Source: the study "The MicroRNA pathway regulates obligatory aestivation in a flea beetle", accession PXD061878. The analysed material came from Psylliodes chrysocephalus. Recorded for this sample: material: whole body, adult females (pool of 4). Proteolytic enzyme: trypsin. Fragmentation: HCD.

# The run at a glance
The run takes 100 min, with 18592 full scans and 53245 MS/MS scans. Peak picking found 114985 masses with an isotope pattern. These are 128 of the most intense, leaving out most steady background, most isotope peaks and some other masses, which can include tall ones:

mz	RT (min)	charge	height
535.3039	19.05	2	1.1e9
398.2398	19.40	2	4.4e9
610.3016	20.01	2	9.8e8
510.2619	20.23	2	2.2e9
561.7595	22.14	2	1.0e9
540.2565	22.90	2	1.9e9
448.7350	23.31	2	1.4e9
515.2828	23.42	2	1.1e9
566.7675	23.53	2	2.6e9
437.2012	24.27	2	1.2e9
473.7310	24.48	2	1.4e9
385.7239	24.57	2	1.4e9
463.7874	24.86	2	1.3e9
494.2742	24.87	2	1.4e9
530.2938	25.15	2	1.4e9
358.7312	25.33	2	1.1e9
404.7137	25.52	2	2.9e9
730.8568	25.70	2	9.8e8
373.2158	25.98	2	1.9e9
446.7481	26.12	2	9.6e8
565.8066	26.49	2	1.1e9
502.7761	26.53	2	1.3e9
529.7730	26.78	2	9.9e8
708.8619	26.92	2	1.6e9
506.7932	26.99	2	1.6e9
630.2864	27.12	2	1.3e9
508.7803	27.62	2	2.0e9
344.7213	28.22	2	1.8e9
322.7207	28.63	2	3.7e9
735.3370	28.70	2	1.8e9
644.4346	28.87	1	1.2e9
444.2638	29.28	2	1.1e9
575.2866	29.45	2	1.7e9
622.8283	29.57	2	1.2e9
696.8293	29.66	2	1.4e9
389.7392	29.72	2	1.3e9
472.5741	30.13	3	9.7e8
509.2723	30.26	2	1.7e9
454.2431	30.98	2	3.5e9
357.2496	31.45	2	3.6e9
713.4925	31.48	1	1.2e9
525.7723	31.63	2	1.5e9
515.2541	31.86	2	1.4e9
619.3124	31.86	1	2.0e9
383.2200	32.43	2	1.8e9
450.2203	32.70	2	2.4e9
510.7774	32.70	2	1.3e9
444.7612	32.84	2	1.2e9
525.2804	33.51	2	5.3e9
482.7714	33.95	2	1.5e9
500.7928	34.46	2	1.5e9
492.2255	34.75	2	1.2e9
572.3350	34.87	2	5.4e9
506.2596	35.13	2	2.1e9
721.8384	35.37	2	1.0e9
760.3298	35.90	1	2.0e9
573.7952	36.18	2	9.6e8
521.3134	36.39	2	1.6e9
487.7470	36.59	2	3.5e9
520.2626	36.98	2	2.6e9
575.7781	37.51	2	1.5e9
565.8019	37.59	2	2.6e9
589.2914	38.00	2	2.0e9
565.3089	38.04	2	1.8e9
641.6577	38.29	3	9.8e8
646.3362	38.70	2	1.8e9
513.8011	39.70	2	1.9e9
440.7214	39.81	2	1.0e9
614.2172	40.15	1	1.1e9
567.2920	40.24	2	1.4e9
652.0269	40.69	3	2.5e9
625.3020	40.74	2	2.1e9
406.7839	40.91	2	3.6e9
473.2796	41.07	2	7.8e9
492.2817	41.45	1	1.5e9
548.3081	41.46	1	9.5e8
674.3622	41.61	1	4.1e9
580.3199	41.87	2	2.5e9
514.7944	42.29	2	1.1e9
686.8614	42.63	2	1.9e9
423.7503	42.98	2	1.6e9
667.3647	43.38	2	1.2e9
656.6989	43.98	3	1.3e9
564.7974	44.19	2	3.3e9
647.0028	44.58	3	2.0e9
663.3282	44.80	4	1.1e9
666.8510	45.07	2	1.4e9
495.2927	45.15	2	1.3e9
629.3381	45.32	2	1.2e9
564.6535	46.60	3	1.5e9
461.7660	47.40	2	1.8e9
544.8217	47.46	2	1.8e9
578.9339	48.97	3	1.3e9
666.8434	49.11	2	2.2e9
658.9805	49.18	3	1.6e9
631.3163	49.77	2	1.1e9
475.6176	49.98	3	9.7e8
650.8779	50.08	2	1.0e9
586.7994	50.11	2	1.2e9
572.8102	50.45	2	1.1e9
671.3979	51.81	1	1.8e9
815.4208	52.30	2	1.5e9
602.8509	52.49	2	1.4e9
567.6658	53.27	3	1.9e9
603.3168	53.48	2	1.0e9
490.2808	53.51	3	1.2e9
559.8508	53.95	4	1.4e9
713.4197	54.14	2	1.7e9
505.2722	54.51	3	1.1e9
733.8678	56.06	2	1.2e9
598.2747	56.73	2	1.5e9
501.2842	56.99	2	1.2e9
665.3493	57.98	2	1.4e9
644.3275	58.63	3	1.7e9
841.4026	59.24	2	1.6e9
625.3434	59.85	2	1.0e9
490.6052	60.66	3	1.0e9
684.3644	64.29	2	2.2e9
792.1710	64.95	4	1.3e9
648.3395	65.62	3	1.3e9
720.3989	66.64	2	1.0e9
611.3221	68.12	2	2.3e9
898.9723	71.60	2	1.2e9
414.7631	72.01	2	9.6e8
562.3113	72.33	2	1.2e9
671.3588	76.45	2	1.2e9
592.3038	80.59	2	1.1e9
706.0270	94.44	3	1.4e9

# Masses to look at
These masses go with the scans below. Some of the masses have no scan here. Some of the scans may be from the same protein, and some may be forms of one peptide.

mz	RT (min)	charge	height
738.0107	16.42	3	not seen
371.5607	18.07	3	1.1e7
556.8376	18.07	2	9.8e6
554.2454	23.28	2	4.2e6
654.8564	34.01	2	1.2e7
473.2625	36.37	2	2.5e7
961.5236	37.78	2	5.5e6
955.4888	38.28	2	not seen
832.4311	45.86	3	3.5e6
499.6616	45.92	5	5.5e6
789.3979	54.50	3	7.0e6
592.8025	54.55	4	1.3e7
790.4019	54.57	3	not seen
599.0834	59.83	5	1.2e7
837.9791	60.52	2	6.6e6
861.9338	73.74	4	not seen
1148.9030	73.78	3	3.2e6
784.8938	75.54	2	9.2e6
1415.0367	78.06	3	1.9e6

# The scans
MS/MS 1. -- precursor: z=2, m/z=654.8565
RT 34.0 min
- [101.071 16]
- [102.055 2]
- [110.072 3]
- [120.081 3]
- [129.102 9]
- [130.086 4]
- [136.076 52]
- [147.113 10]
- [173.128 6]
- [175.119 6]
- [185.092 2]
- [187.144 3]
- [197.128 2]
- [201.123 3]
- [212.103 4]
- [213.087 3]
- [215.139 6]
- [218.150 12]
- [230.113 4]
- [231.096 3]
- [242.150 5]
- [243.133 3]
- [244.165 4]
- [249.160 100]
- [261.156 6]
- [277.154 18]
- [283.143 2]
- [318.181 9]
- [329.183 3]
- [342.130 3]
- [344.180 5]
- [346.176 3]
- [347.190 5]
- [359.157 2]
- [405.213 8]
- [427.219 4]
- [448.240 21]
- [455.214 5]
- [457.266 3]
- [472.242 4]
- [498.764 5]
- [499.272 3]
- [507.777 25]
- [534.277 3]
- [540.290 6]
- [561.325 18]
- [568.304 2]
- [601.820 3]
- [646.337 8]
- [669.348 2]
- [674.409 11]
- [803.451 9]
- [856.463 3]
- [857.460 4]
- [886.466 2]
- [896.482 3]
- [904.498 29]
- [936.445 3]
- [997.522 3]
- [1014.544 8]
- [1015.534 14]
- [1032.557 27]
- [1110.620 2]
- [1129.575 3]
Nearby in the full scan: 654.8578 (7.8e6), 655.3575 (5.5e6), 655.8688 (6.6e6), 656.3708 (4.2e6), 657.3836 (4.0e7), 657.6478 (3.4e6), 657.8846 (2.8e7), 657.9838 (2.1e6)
Identified fragments:
mz,ion
147.113,y1+
218.150,y2+
347.190,y3+
448.240,y4+
561.325,y5+
674.409,y6+
803.451,y7+
904.498,y8+
1032.557,y9+
277.154,b2+
405.213,b3+
129.102,y1-H2O+
130.086,y1-NH3+
201.123,y2-NH3+
329.183,y3-H2O+
1014.544,y9-H2O+
1015.534,y9-NH3+
507.777,y9-H2O++
249.160,a2+
646.337,precursor-NH3++
187.144,internal-IT-CO
197.128,internal-IT-H2O
212.103,internal-QT-H2O
213.087,internal-TE-H2O
215.139,internal-IT
230.113,internal-QT
231.096,internal-TE
242.150,internal-IQ
243.133,internal-EI
344.180,internal-TEI
359.157,internal-QTE
457.266,internal-TEII
472.242,internal-IQTE
101.071,imm. Q
102.055,imm. E
136.076,imm. Y
ID: YIQTEIITEAK (99%)
Source protein: PDZ and LIM domain protein Zasp (PSYICH_LOCUS8488, A0A9P0CZ39)

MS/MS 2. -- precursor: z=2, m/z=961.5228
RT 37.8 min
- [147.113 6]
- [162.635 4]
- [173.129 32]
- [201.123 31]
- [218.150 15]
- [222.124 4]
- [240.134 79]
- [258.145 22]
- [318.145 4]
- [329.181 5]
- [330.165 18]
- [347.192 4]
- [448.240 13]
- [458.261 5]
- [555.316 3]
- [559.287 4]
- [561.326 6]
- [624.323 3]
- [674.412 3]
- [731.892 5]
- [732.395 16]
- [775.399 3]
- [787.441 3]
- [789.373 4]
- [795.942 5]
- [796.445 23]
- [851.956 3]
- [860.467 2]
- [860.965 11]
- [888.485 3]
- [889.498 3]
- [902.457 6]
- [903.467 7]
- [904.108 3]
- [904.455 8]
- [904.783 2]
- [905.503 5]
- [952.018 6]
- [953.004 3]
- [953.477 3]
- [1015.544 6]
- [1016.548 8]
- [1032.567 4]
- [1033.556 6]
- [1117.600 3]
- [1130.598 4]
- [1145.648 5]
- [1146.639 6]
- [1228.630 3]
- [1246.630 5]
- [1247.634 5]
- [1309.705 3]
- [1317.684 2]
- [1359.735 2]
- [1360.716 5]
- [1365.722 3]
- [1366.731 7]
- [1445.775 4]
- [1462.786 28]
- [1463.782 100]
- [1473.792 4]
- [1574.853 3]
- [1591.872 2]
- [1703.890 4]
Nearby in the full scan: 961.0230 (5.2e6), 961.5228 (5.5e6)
Identified fragments:
mz,ion
147.113,y1+
218.150,y2+
347.192,y3+
448.240,y4+
561.326,y5+
674.412,y6+
1032.567,y9+
1145.648,y10+
1365.722,y12+
1462.786,y13+
731.892,y13++
795.942,y14++
860.467,y15++
201.123,b2+
330.165,b3+
458.261,b4+
555.316,b5+
775.399,b7+
888.485,b8+
1016.548,b9+
1117.600,b10+
559.287,b10++
1246.630,b11+
1359.735,b12+
787.441,b14++
851.956,b15++
329.181,y3-H2O+
1015.544,y9-NH3+
1445.775,y13-NH3+
1228.630,b11-H2O+
173.129,a2+
952.018,precursor-NH3++
240.134,internal-EK-H2O
258.145,internal-EK
318.145,internal-PGY
732.395,y13++ isotope
796.445,y14++ isotope
860.965,y15++ isotope
1247.634,b11+ isotope
1366.731,y12+ isotope
1463.782,y13+ isotope
ID: SIEKPGYIQTEIITEAK selected as M+2 (99%)
Source protein: PDZ and LIM domain protein Zasp (PSYICH_LOCUS8488, A0A9P0CZ39)

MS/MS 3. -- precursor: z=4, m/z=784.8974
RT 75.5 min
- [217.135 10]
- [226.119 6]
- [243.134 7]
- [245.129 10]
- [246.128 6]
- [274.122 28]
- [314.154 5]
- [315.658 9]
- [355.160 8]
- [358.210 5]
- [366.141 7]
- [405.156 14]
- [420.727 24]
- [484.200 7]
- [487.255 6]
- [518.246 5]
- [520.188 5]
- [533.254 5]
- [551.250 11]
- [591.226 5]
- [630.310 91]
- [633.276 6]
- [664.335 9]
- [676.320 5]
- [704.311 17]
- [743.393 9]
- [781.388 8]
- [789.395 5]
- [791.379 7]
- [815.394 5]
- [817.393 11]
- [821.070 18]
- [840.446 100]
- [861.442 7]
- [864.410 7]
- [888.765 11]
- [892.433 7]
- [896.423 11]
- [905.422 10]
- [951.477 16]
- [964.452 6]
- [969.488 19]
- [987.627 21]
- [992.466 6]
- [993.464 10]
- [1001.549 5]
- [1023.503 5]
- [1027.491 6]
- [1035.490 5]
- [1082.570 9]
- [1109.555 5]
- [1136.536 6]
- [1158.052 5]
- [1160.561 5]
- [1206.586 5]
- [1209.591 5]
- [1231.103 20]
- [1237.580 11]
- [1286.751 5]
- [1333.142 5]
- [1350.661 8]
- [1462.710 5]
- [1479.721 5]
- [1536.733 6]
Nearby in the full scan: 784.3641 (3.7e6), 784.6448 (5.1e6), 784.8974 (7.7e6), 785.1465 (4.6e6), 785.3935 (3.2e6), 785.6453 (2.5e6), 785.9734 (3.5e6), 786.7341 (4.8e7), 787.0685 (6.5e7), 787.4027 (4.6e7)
Identified fragments:
mz,ion
533.254,y4+
630.310,y5+
315.658,y5++
743.393,y6+
840.446,y7+
420.727,y7++
969.488,y8+
1082.570,y9+
1023.503,y17++
1109.555,y19++
274.122,b2+
518.246,b4+
633.276,b5+
704.311,b6+
817.393,b7+
1462.710,b13+
905.422,b16++
1027.491,b18++
951.477,y8-H2O+
896.423,b16-H2O++
246.128,a2+
676.320,a6+
789.395,a7+
217.135,internal-PF-CO
226.119,internal-PQ
243.134,internal-IE
245.129,internal-PF
355.160,internal-PQE
358.210,internal-PFI
484.200,internal-PQEE
487.255,internal-PFIE
520.188,internal-C[Carbamidomethyl]MLD
ID: LC[Carbamidomethyl]MLDALTTASERPYSPFIEPLPQEEK selected as M+1 (90%)
Source protein: PDZ and LIM domain protein Zasp (PSYICH_LOCUS8488, A0A9P0CZ39)

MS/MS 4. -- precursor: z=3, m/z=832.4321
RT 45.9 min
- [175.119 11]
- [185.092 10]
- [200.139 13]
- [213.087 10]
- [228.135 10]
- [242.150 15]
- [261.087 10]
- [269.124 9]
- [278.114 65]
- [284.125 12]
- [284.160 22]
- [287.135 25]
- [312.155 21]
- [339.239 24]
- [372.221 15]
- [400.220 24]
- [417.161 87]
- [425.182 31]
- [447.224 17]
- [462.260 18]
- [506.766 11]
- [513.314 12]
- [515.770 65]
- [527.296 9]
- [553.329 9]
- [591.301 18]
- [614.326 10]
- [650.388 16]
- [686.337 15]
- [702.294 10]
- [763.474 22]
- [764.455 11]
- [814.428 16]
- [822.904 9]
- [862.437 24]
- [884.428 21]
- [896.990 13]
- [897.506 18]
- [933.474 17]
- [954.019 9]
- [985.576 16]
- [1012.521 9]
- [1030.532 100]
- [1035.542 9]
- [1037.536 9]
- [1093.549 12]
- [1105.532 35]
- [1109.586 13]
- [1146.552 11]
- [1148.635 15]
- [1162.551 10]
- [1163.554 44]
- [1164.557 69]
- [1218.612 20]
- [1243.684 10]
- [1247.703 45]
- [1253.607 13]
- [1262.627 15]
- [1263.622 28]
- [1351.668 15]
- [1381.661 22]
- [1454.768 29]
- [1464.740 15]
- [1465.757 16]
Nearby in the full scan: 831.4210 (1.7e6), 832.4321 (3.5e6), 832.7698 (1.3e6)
Identified fragments:
mz,ion
513.314,y4+
862.437,y7+
933.474,y8+
1030.532,y9+
515.770,y9++
1454.768,y13+
896.990,y16++
954.019,y17++
1035.542,y18++
278.114,b2+
425.182,b3+
702.294,b5+
1351.668,b11+
1464.740,b12+
1012.521,y9-H2O+
506.766,y9-H2O++
261.087,b2-NH3+
312.155,internal-PDV
339.239,internal-PLK
650.388,internal-PLKPDV
ID: YNFYNPLKPDVLPASFDTHKK selected as M+1 (99%)
Source protein: PDZ and LIM domain protein Zasp (PSYICH_LOCUS8488, A0A9P0CZ39)

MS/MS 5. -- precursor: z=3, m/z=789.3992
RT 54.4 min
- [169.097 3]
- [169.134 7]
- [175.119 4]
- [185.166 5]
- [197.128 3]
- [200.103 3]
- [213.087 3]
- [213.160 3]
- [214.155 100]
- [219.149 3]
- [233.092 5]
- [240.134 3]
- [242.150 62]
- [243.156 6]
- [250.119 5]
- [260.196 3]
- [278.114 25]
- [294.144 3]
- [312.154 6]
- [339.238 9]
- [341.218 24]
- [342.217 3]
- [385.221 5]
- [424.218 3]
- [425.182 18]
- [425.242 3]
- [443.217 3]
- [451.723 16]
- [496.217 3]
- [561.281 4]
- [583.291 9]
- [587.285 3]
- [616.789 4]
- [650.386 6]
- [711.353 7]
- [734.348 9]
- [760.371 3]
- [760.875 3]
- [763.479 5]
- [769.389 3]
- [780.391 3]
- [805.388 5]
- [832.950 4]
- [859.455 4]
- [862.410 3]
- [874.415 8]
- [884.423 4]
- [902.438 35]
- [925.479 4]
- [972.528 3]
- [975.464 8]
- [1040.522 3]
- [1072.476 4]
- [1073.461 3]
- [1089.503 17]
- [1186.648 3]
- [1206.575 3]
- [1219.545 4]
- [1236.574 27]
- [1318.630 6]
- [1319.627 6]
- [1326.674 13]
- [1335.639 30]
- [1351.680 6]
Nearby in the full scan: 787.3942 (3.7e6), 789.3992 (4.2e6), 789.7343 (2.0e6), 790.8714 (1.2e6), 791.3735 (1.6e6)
Identified fragments:
mz,ion
385.221,y3+
734.348,y6+
805.388,y7+
902.438,y8+
451.723,y8++
1326.674,y12+
832.950,y15++
278.114,b2+
425.182,b3+
1040.522,b8+
1351.680,b11+
884.423,y8-H2O+
250.119,a2+
312.154,internal-PDV
339.238,internal-PLK
425.242,internal-PDVL
650.386,internal-PLKPDV
ID: YNFYNPLKPDVLPASFDTHK (90%)
Source protein: PDZ and LIM domain protein Zasp (PSYICH_LOCUS8488, A0A9P0CZ39)

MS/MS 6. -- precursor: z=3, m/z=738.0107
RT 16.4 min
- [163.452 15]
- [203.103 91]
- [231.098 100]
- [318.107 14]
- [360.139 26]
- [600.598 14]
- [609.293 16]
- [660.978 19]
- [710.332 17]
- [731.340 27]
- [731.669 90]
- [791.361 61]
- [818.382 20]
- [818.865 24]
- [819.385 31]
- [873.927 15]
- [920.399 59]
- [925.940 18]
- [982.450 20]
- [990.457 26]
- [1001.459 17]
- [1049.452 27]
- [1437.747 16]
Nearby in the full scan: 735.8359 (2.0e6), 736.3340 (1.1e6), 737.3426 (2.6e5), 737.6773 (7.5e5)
Identified fragments:
mz,ion
791.361,y7+
1049.452,y9+
818.382,y14++
925.940,y16++
990.457,y17++
231.098,b2+
360.139,b3+
920.399,b8+
710.332,b12++
873.927,y15-NH3++
203.103,a2+
731.340,precursor-H2O+++
731.669,precursor-NH3+++
ID: TEESKSEEKLEESSMTHTK selected as M+2 (90%)
Source protein: PDZ and LIM domain protein Zasp (PSYICH_LOCUS8488, A0A9P0CZ39)

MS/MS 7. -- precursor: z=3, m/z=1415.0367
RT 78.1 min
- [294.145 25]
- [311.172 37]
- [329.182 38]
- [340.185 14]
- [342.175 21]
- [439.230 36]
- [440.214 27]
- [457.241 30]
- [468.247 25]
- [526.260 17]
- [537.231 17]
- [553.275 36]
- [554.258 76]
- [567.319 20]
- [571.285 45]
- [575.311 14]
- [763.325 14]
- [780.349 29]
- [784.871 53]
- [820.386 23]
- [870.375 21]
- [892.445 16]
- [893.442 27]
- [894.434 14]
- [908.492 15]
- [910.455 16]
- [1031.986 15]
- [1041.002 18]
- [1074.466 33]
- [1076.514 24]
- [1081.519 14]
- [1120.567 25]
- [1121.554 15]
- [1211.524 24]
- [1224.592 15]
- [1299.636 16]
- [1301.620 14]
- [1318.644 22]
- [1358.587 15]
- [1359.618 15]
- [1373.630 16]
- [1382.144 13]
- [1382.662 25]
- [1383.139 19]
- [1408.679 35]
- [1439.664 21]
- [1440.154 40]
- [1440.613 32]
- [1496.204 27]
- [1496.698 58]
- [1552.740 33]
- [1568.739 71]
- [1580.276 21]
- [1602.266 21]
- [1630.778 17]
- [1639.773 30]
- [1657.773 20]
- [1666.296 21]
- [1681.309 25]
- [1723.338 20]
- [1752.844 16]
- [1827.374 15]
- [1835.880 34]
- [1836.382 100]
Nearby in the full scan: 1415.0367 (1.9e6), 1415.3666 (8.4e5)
Identified fragments:
mz,ion
870.375,y7+
1074.466,y9+
1211.524,y10+
1358.587,y11+
1568.739,y13+
784.871,y13++
1639.773,y14+
820.386,y14++
1752.844,y15+
1382.144,y24++
1439.664,y25++
1496.204,y26++
1552.740,y27++
1602.266,y28++
1666.296,y29++
1835.880,y32++
329.182,b3+
457.241,b4+
571.285,b5+
910.455,b8+
1031.986,y18-NH3++
1373.630,y24-NH3++
1657.773,y29-NH3++
1827.374,y32-NH3++
311.172,b3-H2O+
439.230,b4-H2O+
440.214,b4-NH3+
553.275,b5-H2O+
554.258,b5-NH3+
780.349,b7-NH3+
892.445,b8-H2O+
893.442,b8-NH3+
1120.567,b10-NH3+
1408.679,precursor-NH3+++
340.185,internal-PEI
342.175,internal-VQN
468.247,internal-PEIQ
1440.154,y25++ isotope
1496.698,y26++ isotope
1836.382,y32++ isotope
ID: QTVQNPEIQVILDQNQNQAAQQLAPLFHGFSC[Carbamidomethyl]SFQNK selected as M+2 (55%); alternatively QTVQNPEIQ[Deamidated]VILDQNQNQAAQQLAPLFHGFSC[Carbamidomethyl]SFQNK selected as M+1 (20%); alternatively QTVQNPEIQVILDQNQNQAAQQ[Deamidated]LAPLFHGFSC[Carbamidomethyl]SFQNK selected as M+1 (5%); alternatively QTVQNPEIQVILDQNQNQAAQ[Deamidated]QLAPLFHGFSC[Carbamidomethyl]SFQNK selected as M+1 (5%)
Source protein: PDZ and LIM domain protein Zasp (PSYICH_LOCUS8488, A0A9P0CZ39)

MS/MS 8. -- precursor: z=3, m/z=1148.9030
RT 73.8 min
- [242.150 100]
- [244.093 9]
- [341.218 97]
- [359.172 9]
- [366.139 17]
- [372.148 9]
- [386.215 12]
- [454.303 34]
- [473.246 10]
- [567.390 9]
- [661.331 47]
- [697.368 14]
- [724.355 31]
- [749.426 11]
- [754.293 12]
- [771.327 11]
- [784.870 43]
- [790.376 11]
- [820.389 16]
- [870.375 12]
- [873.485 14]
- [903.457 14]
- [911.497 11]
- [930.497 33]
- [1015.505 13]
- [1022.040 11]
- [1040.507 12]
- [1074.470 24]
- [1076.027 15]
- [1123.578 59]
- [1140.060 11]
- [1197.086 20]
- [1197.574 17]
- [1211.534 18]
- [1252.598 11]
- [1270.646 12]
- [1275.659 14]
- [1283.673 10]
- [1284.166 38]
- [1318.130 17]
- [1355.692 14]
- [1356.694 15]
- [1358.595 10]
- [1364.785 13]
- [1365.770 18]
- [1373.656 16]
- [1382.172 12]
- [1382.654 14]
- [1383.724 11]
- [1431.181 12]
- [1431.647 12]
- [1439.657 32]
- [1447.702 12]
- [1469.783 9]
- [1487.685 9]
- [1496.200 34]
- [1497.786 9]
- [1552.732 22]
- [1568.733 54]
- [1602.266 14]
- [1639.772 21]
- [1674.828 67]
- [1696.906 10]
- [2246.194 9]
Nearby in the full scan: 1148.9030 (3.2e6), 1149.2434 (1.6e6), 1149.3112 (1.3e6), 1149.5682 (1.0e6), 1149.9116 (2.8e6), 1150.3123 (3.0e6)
Identified fragments:
mz,ion
870.375,y7+
1074.470,y9+
1211.534,y10+
1358.595,y11+
1568.733,y13+
784.870,y13++
1639.772,y14+
820.389,y14++
1040.507,y18++
1076.027,y19++
1140.060,y20++
1197.086,y21++
1318.130,y23++
1382.172,y24++
1439.657,y25++
1496.200,y26++
242.150,b2+
341.218,b3+
454.303,b4+
567.390,b5+
1252.598,y22-NH3++
1373.656,y24-NH3++
1487.685,y26-NH3++
244.093,internal-DQ
ID: IQVILDQNQNQAAQQLAPLFHGFSC[Carbamidomethyl]SFQNK (99%)
Source protein: PDZ and LIM domain protein Zasp (PSYICH_LOCUS8488, A0A9P0CZ39)

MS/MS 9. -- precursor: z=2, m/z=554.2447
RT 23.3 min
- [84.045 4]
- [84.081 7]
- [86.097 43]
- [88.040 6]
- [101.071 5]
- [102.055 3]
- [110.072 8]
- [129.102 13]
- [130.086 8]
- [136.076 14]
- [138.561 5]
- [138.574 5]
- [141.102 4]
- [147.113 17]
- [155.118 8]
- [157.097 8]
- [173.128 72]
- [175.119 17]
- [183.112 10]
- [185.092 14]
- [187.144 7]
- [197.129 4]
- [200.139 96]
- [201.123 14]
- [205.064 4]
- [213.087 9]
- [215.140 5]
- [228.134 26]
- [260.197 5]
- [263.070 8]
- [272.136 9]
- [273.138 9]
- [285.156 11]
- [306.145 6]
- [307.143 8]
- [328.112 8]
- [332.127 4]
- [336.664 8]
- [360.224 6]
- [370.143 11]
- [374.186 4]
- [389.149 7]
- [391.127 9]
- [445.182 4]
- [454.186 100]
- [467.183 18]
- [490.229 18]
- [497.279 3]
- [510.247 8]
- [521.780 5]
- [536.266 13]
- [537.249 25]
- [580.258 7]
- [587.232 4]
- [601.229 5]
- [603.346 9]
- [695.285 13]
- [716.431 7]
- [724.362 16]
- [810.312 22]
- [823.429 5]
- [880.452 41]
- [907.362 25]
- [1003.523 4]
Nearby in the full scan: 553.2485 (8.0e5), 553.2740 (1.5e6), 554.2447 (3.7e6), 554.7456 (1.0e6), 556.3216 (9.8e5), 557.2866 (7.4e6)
Identified fragments:
mz,ion
147.113,y1+
307.143,y2+
580.258,y4+
695.285,y5+
810.312,y6+
907.362,y7+
454.186,y7++
201.123,b2+
129.102,y1-H2O+
130.086,y1-NH3+
445.182,y7-H2O++
183.112,b2-H2O+
173.128,a2+
328.112,internal-PDD
389.149,internal-DIC[Carbamidomethyl]
601.229,internal-PDDIC[Carbamidomethyl]
84.081,imm. K-NH3
86.097,imm. L/I
88.040,imm. D
ID: SIPDDIC[Carbamidomethyl]C[Carbamidomethyl]K (99%)
Source protein: PDZ and LIM domain protein Zasp (PSYICH_LOCUS8488, A0A9P0CZ39)

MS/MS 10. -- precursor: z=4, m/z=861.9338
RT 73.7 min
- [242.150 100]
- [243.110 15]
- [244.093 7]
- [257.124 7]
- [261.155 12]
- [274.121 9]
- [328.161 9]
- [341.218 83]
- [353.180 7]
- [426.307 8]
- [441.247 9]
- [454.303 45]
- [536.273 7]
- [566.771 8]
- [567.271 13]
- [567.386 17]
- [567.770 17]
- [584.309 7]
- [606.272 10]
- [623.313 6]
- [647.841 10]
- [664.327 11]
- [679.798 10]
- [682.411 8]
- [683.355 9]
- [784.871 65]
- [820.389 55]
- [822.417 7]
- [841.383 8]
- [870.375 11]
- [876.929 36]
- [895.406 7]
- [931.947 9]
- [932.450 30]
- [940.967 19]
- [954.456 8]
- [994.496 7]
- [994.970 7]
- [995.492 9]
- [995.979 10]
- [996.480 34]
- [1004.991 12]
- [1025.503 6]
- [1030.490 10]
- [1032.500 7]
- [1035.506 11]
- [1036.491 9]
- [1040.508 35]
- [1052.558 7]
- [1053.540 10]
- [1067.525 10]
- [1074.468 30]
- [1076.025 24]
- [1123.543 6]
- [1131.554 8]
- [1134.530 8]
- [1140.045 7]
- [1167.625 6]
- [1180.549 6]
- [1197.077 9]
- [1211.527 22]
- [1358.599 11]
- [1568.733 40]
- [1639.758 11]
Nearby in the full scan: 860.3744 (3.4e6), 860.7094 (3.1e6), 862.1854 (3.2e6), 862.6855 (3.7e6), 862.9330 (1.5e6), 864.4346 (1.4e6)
The same neutral mass as scan 8, at another charge and at about the same time. Recurring here: that scan's y13+, y13++, y14+, y14++, y18++, y19++, y20++ and y21++.
Identified fragments:
mz,ion
261.155,y2+
623.313,y5+
870.375,y7+
1074.468,y9+
1211.527,y10+
606.272,y10++
1358.599,y11+
679.798,y11++
1568.733,y13+
784.871,y13++
1639.758,y14+
820.389,y14++
876.929,y15++
940.967,y16++
1004.991,y17++
1040.508,y18++
1076.025,y19++
1140.045,y20++
1197.077,y21++
1035.506,y27+++
242.150,b2+
341.218,b3+
454.303,b4+
567.386,b5+
682.411,b6+
931.947,y16-H2O++
932.450,y16-NH3++
995.979,y17-H2O++
996.480,y17-NH3++
1067.525,y19-NH3++
1131.554,y20-NH3++
426.307,a4+
243.110,internal-QN
244.093,internal-DQ
257.124,internal-QQ
328.161,internal-AQQ
441.247,internal-AQQL
ID: IQVILDQNQNQAAQQLAPLFHGFSC[Carbamidomethyl]SFQNK (99%)
Source protein: PDZ and LIM domain protein Zasp (PSYICH_LOCUS8488, A0A9P0CZ39)

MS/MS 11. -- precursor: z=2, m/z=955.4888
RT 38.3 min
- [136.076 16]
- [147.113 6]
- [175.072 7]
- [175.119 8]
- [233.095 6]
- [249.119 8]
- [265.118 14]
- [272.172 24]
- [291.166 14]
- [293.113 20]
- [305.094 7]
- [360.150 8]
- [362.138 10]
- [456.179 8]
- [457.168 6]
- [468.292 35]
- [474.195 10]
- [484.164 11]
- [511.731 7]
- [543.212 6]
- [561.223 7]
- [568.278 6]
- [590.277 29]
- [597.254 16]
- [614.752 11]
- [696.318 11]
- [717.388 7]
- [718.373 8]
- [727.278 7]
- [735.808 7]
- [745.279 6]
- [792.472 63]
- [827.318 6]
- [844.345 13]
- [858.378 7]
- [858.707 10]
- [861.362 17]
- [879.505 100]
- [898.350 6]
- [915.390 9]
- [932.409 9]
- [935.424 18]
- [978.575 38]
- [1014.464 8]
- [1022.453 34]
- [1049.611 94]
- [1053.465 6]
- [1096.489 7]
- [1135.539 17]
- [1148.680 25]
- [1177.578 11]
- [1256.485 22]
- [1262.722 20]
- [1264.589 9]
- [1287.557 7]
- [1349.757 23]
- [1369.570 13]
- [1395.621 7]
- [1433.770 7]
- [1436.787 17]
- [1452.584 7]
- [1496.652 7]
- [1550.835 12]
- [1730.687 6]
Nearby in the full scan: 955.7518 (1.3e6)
Identified fragments:
mz,ion
175.119,y1+
272.172,y2+
468.292,y4+
792.472,y7+
879.505,y8+
978.575,y9+
1049.611,y10+
1148.680,y11+
1262.722,y12+
1349.757,y13+
1436.787,y14+
1550.835,y15+
175.072,b2+
360.150,b4+
474.195,b5+
561.223,b6+
861.362,b9+
932.409,b10+
456.179,b5-H2O+
457.168,b5-NH3+
543.212,b6-H2O+
745.279,b8-NH3+
844.345,b9-NH3+
ID: SSGQNSSNVAVSPNLPVPR (99%)
Source protein: PDZ and LIM domain protein Zasp (PSYICH_LOCUS8488, A0A9P0CZ39)

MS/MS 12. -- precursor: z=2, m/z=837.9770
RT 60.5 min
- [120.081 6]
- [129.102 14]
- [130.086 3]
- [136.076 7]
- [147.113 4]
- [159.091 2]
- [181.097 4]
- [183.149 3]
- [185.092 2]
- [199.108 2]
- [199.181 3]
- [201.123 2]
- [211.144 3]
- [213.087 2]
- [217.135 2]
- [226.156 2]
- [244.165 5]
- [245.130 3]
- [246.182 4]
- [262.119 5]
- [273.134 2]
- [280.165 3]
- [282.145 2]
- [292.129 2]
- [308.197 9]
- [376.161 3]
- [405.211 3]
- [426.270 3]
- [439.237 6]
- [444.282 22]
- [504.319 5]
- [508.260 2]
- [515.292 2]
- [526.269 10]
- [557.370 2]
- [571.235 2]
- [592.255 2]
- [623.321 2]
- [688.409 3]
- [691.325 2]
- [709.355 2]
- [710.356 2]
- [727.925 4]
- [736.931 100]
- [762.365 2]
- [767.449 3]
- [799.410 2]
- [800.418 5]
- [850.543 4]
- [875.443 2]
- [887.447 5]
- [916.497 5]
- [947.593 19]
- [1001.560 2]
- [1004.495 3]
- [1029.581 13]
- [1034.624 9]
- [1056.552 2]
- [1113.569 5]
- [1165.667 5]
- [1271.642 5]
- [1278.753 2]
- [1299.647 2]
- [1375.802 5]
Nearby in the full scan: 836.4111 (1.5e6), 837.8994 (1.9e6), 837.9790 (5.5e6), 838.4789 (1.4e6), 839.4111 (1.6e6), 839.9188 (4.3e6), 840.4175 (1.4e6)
Identified fragments:
mz,ion
147.113,y1+
246.182,y2+
444.282,y4+
557.370,y5+
850.543,y8+
947.593,y9+
1034.624,y10+
1165.667,y11+
1278.753,y12+
1375.802,y13+
688.409,y13++
736.931,y14++
129.102,y1-H2O+
130.086,y1-NH3+
426.270,y4-H2O+
727.925,y14-H2O++
185.092,b2-H2O+
282.145,b3-H2O+
623.321,b6-H2O+
710.356,b7-H2O+
181.097,internal-TP-H2O
183.149,internal-PI-CO
199.108,internal-TP
201.123,internal-TV
211.144,internal-PI
217.135,internal-IM-CO
245.130,internal-IM
308.197,internal-PPI
439.237,internal-PPIM
504.319,internal-PPPVI
526.269,internal-PPIMS
ID: TTPPIMSPPPVIPTVK (99%)
Source protein: PDZ and LIM domain protein Zasp (PSYICH_LOCUS8488, A0A9P0CZ39)

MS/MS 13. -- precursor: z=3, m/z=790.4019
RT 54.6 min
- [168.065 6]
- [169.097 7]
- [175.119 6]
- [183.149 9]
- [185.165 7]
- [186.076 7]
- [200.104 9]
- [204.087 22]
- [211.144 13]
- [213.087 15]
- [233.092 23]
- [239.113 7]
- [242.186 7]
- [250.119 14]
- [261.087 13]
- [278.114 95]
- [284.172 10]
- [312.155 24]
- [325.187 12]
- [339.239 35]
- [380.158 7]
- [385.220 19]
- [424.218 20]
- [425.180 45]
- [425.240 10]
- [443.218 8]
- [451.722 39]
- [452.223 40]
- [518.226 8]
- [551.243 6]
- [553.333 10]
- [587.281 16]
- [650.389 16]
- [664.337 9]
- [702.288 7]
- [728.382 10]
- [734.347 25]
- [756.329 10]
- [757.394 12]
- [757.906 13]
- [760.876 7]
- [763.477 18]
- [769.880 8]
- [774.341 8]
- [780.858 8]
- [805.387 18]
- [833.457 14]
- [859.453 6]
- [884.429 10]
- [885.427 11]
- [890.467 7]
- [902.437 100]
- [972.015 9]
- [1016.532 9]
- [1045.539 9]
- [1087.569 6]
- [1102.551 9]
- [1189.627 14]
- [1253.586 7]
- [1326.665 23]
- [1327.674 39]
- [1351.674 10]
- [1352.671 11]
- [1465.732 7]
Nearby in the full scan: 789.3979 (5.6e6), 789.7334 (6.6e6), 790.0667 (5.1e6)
Identified fragments:
mz,ion
284.172,y2+
385.220,y3+
734.347,y6+
805.387,y7+
902.437,y8+
451.722,y8++
1326.665,y12+
890.467,y16++
1045.539,y18++
1102.551,y19++
278.114,b2+
425.180,b3+
1253.586,b10+
1352.671,b11+
1465.732,b12+
884.429,y8-H2O+
261.087,b2-NH3+
250.119,a2+
169.097,internal-PA
183.149,internal-PL-CO
211.144,internal-PL
213.087,internal-N[Deamidated]P
239.113,internal-TH
242.186,internal-LK
312.155,internal-PDV
339.239,internal-PLK
425.240,internal-PDVL
518.226,internal-PASFD
650.389,internal-PLKPDV
452.223,y8++ isotope
885.427,y8-H2O+ isotope
1327.674,y12+ isotope
ID: YNFYN[Deamidated]PLKPDVLPASFDTHK selected as M+2 (75%); alternatively YNFYNPLKPDVLPASFDTHK selected as M+3 (15%)
Source protein: PDZ and LIM domain protein Zasp (PSYICH_LOCUS8488, A0A9P0CZ39)

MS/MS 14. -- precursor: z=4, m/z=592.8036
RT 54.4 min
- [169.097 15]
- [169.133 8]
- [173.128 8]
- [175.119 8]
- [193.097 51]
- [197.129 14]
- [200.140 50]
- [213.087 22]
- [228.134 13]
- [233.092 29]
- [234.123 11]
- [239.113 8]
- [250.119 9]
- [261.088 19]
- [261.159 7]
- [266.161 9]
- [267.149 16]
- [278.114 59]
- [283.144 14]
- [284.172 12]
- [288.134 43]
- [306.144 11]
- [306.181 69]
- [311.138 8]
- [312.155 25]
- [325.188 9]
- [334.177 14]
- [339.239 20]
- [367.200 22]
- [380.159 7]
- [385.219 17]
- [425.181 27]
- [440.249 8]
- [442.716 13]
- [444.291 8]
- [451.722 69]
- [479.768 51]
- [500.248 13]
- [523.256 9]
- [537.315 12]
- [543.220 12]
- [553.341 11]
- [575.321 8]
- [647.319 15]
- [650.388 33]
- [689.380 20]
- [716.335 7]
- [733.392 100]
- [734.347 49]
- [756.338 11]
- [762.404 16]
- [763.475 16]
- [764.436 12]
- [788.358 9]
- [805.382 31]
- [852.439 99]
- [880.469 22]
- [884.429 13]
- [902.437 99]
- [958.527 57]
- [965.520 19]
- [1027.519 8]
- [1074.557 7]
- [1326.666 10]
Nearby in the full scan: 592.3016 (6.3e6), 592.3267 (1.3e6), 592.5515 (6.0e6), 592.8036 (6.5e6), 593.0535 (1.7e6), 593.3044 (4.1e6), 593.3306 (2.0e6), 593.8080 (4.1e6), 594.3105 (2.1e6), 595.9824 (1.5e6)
Identified fragments:
mz,ion
284.172,y2+
385.219,y3+
500.248,y4+
647.319,y5+
734.347,y6+
805.382,y7+
902.437,y8+
451.722,y8++
1326.666,y12+
278.114,b2+
425.181,b3+
266.161,y2-H2O+
267.149,y2-NH3+
716.335,y6-H2O+
788.358,y7-NH3+
884.429,y8-H2O+
442.716,y8-H2O++
261.088,b2-NH3+
250.119,a2+
288.134,internal-ASF-H2O
306.144,internal-ASF
312.155,internal-PDV
325.188,internal-NPL
339.239,internal-PLK
440.249,internal-KPDV
650.388,internal-PLKPDV
ID: YNFYNPLKPDVLPASFDTHK selected as M+2 (98%)
Source protein: PDZ and LIM domain protein Zasp (PSYICH_LOCUS8488, A0A9P0CZ39)

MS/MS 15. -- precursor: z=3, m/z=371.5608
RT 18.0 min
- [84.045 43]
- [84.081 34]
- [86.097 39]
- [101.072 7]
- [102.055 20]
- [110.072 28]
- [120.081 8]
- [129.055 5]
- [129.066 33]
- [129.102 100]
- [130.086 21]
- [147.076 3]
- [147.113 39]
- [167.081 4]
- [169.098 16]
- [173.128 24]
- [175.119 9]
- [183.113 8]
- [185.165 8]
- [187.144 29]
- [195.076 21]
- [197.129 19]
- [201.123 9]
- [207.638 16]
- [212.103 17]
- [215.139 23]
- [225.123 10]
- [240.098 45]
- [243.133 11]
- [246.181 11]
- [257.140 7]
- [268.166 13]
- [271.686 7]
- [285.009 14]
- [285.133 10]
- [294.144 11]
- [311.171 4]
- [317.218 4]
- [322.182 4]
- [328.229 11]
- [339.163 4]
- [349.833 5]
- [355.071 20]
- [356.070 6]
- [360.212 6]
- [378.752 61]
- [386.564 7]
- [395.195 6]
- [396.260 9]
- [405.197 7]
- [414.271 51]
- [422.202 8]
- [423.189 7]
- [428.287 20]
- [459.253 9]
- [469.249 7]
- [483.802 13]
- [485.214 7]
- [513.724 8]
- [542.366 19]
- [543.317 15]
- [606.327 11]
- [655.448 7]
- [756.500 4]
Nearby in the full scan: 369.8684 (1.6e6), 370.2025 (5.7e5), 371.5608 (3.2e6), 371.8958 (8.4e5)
Identified fragments:
mz,ion
147.113,y1+
246.181,y2+
317.218,y3+
414.271,y4+
207.638,y4++
542.366,y5+
271.686,y5++
655.448,y6+
328.229,y6++
756.500,y7+
378.752,y7++
428.287,y8++
129.102,y1-H2O+
130.086,y1-NH3+
396.260,y4-H2O+
483.802,y9-NH3++
240.098,b2-H2O+
339.163,b3-H2O+
102.055,a1+
268.166,internal-PAV
84.045,imm. E-H2O
84.081,imm. K-NH3
86.097,imm. L/I
101.072,imm. Q
ID: EQVTLKPAVK (99%)
Source protein: PDZ and LIM domain protein Zasp (PSYICH_LOCUS8488, A0A9P0CZ39)

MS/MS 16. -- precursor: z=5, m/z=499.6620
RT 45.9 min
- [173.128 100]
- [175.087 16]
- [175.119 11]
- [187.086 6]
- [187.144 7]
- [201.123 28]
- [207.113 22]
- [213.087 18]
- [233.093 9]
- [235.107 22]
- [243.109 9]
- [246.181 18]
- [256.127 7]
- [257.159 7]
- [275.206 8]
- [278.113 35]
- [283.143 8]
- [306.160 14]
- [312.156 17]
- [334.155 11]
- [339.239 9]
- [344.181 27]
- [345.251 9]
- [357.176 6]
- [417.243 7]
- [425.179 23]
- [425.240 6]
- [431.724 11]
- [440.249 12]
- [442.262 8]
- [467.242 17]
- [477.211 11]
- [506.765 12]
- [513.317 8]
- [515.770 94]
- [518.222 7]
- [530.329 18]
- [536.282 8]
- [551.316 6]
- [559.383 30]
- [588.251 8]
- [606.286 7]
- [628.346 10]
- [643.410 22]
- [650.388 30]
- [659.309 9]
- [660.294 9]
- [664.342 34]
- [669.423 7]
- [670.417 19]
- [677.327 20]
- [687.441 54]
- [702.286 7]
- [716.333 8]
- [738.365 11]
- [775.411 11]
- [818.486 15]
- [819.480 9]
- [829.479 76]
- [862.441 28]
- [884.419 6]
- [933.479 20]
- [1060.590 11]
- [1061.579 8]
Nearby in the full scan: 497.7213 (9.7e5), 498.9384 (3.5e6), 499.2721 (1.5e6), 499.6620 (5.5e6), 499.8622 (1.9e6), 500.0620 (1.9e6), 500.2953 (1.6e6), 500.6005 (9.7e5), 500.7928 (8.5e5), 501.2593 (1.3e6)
Compared with scan 5, the neutral mass is about 128.10 Da heavier. Recurring here: scan 5's b2+ and b3+. Moved by the same mass, divided by the ion's charge: that scan's y3+ to 513.317 (y4+ here), y6+ to 862.441 (y7+ here), y7+ to 933.479 (y8+ here), y8++ to 515.770 (y9++ here).
Identified fragments:
mz,ion
275.206,y2+
513.317,y4+
257.159,y4++
628.346,y5+
775.411,y6+
862.441,y7+
431.724,y7++
933.479,y8+
467.242,y8++
515.770,y9++
344.181,y9+++
278.113,b2+
425.179,b3+
588.251,b4+
702.286,b5+
306.160,y5-NH3++
506.765,y9-H2O++
256.127,internal-PAS
312.156,internal-PDV
339.239,internal-PLK
425.240,internal-PDVL
440.249,internal-KPDV
518.222,internal-PASFD
551.316,internal-PLKPD
650.388,internal-PLKPDV
ID: YNFYNPLKPDVLPASFDTHKK (99%)
Source protein: PDZ and LIM domain protein Zasp (PSYICH_LOCUS8488, A0A9P0CZ39)

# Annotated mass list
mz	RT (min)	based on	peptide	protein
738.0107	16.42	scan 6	TEESKSEEKLEESSMTHTK selected as M+2	PDZ and LIM domain protein Zasp (A0A9P0CZ39)
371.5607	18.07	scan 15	EQVTLKPAVK	PDZ and LIM domain protein Zasp (A0A9P0CZ39)
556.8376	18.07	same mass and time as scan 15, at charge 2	EQVTLKPAVK	PDZ and LIM domain protein Zasp (A0A9P0CZ39)
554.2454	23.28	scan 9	SIPDDIC[Carbamidomethyl]C[Carbamidomethyl]K	PDZ and LIM domain protein Zasp (A0A9P0CZ39)
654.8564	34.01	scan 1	YIQTEIITEAK	PDZ and LIM domain protein Zasp (A0A9P0CZ39)
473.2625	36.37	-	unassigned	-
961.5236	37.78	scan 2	SIEKPGYIQTEIITEAK selected as M+2	PDZ and LIM domain protein Zasp (A0A9P0CZ39)
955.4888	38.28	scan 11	SSGQNSSNVAVSPNLPVPR	PDZ and LIM domain protein Zasp (A0A9P0CZ39)
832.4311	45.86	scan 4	YNFYNPLKPDVLPASFDTHKK selected as M+1	PDZ and LIM domain protein Zasp (A0A9P0CZ39)
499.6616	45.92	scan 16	YNFYNPLKPDVLPASFDTHKK	PDZ and LIM domain protein Zasp (A0A9P0CZ39)
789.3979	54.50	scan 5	YNFYNPLKPDVLPASFDTHK	PDZ and LIM domain protein Zasp (A0A9P0CZ39)
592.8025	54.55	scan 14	YNFYNPLKPDVLPASFDTHK selected as M+2	PDZ and LIM domain protein Zasp (A0A9P0CZ39)
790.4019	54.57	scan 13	YNFYN[Deamidated]PLKPDVLPASFDTHK selected as M+2 (uncertain)	PDZ and LIM domain protein Zasp (A0A9P0CZ39)
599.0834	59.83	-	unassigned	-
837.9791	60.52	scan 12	TTPPIMSPPPVIPTVK	PDZ and LIM domain protein Zasp (A0A9P0CZ39)
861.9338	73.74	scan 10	IQVILDQNQNQAAQQLAPLFHGFSC[Carbamidomethyl]SFQNK	PDZ and LIM domain protein Zasp (A0A9P0CZ39)
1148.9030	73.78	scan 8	IQVILDQNQNQAAQQLAPLFHGFSC[Carbamidomethyl]SFQNK	PDZ and LIM domain protein Zasp (A0A9P0CZ39)
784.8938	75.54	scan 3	LC[Carbamidomethyl]MLDALTTASERPYSPFIEPLPQEEK selected as M+1	PDZ and LIM domain protein Zasp (A0A9P0CZ39)
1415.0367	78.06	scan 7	QTVQNPEIQVILDQNQNQAAQQLAPLFHGFSC[Carbamidomethyl]SFQNK selected as M+2 (uncertain)	PDZ and LIM domain protein Zasp (A0A9P0CZ39)

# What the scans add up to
- Scans 1, 2, 3, 4, 5, 6, 7, 8, 9, 10, 11, 12, 13, 14, 15 and 16: 12 peptides of PDZ and LIM domain protein Zasp (PSYICH_LOCUS8488, A0A9P0CZ39). These scans cover residues 538-546, 556-574, 678-704, 711-731, 748-766, 771-807, 819-851 and 871-880 of its 1545 residues.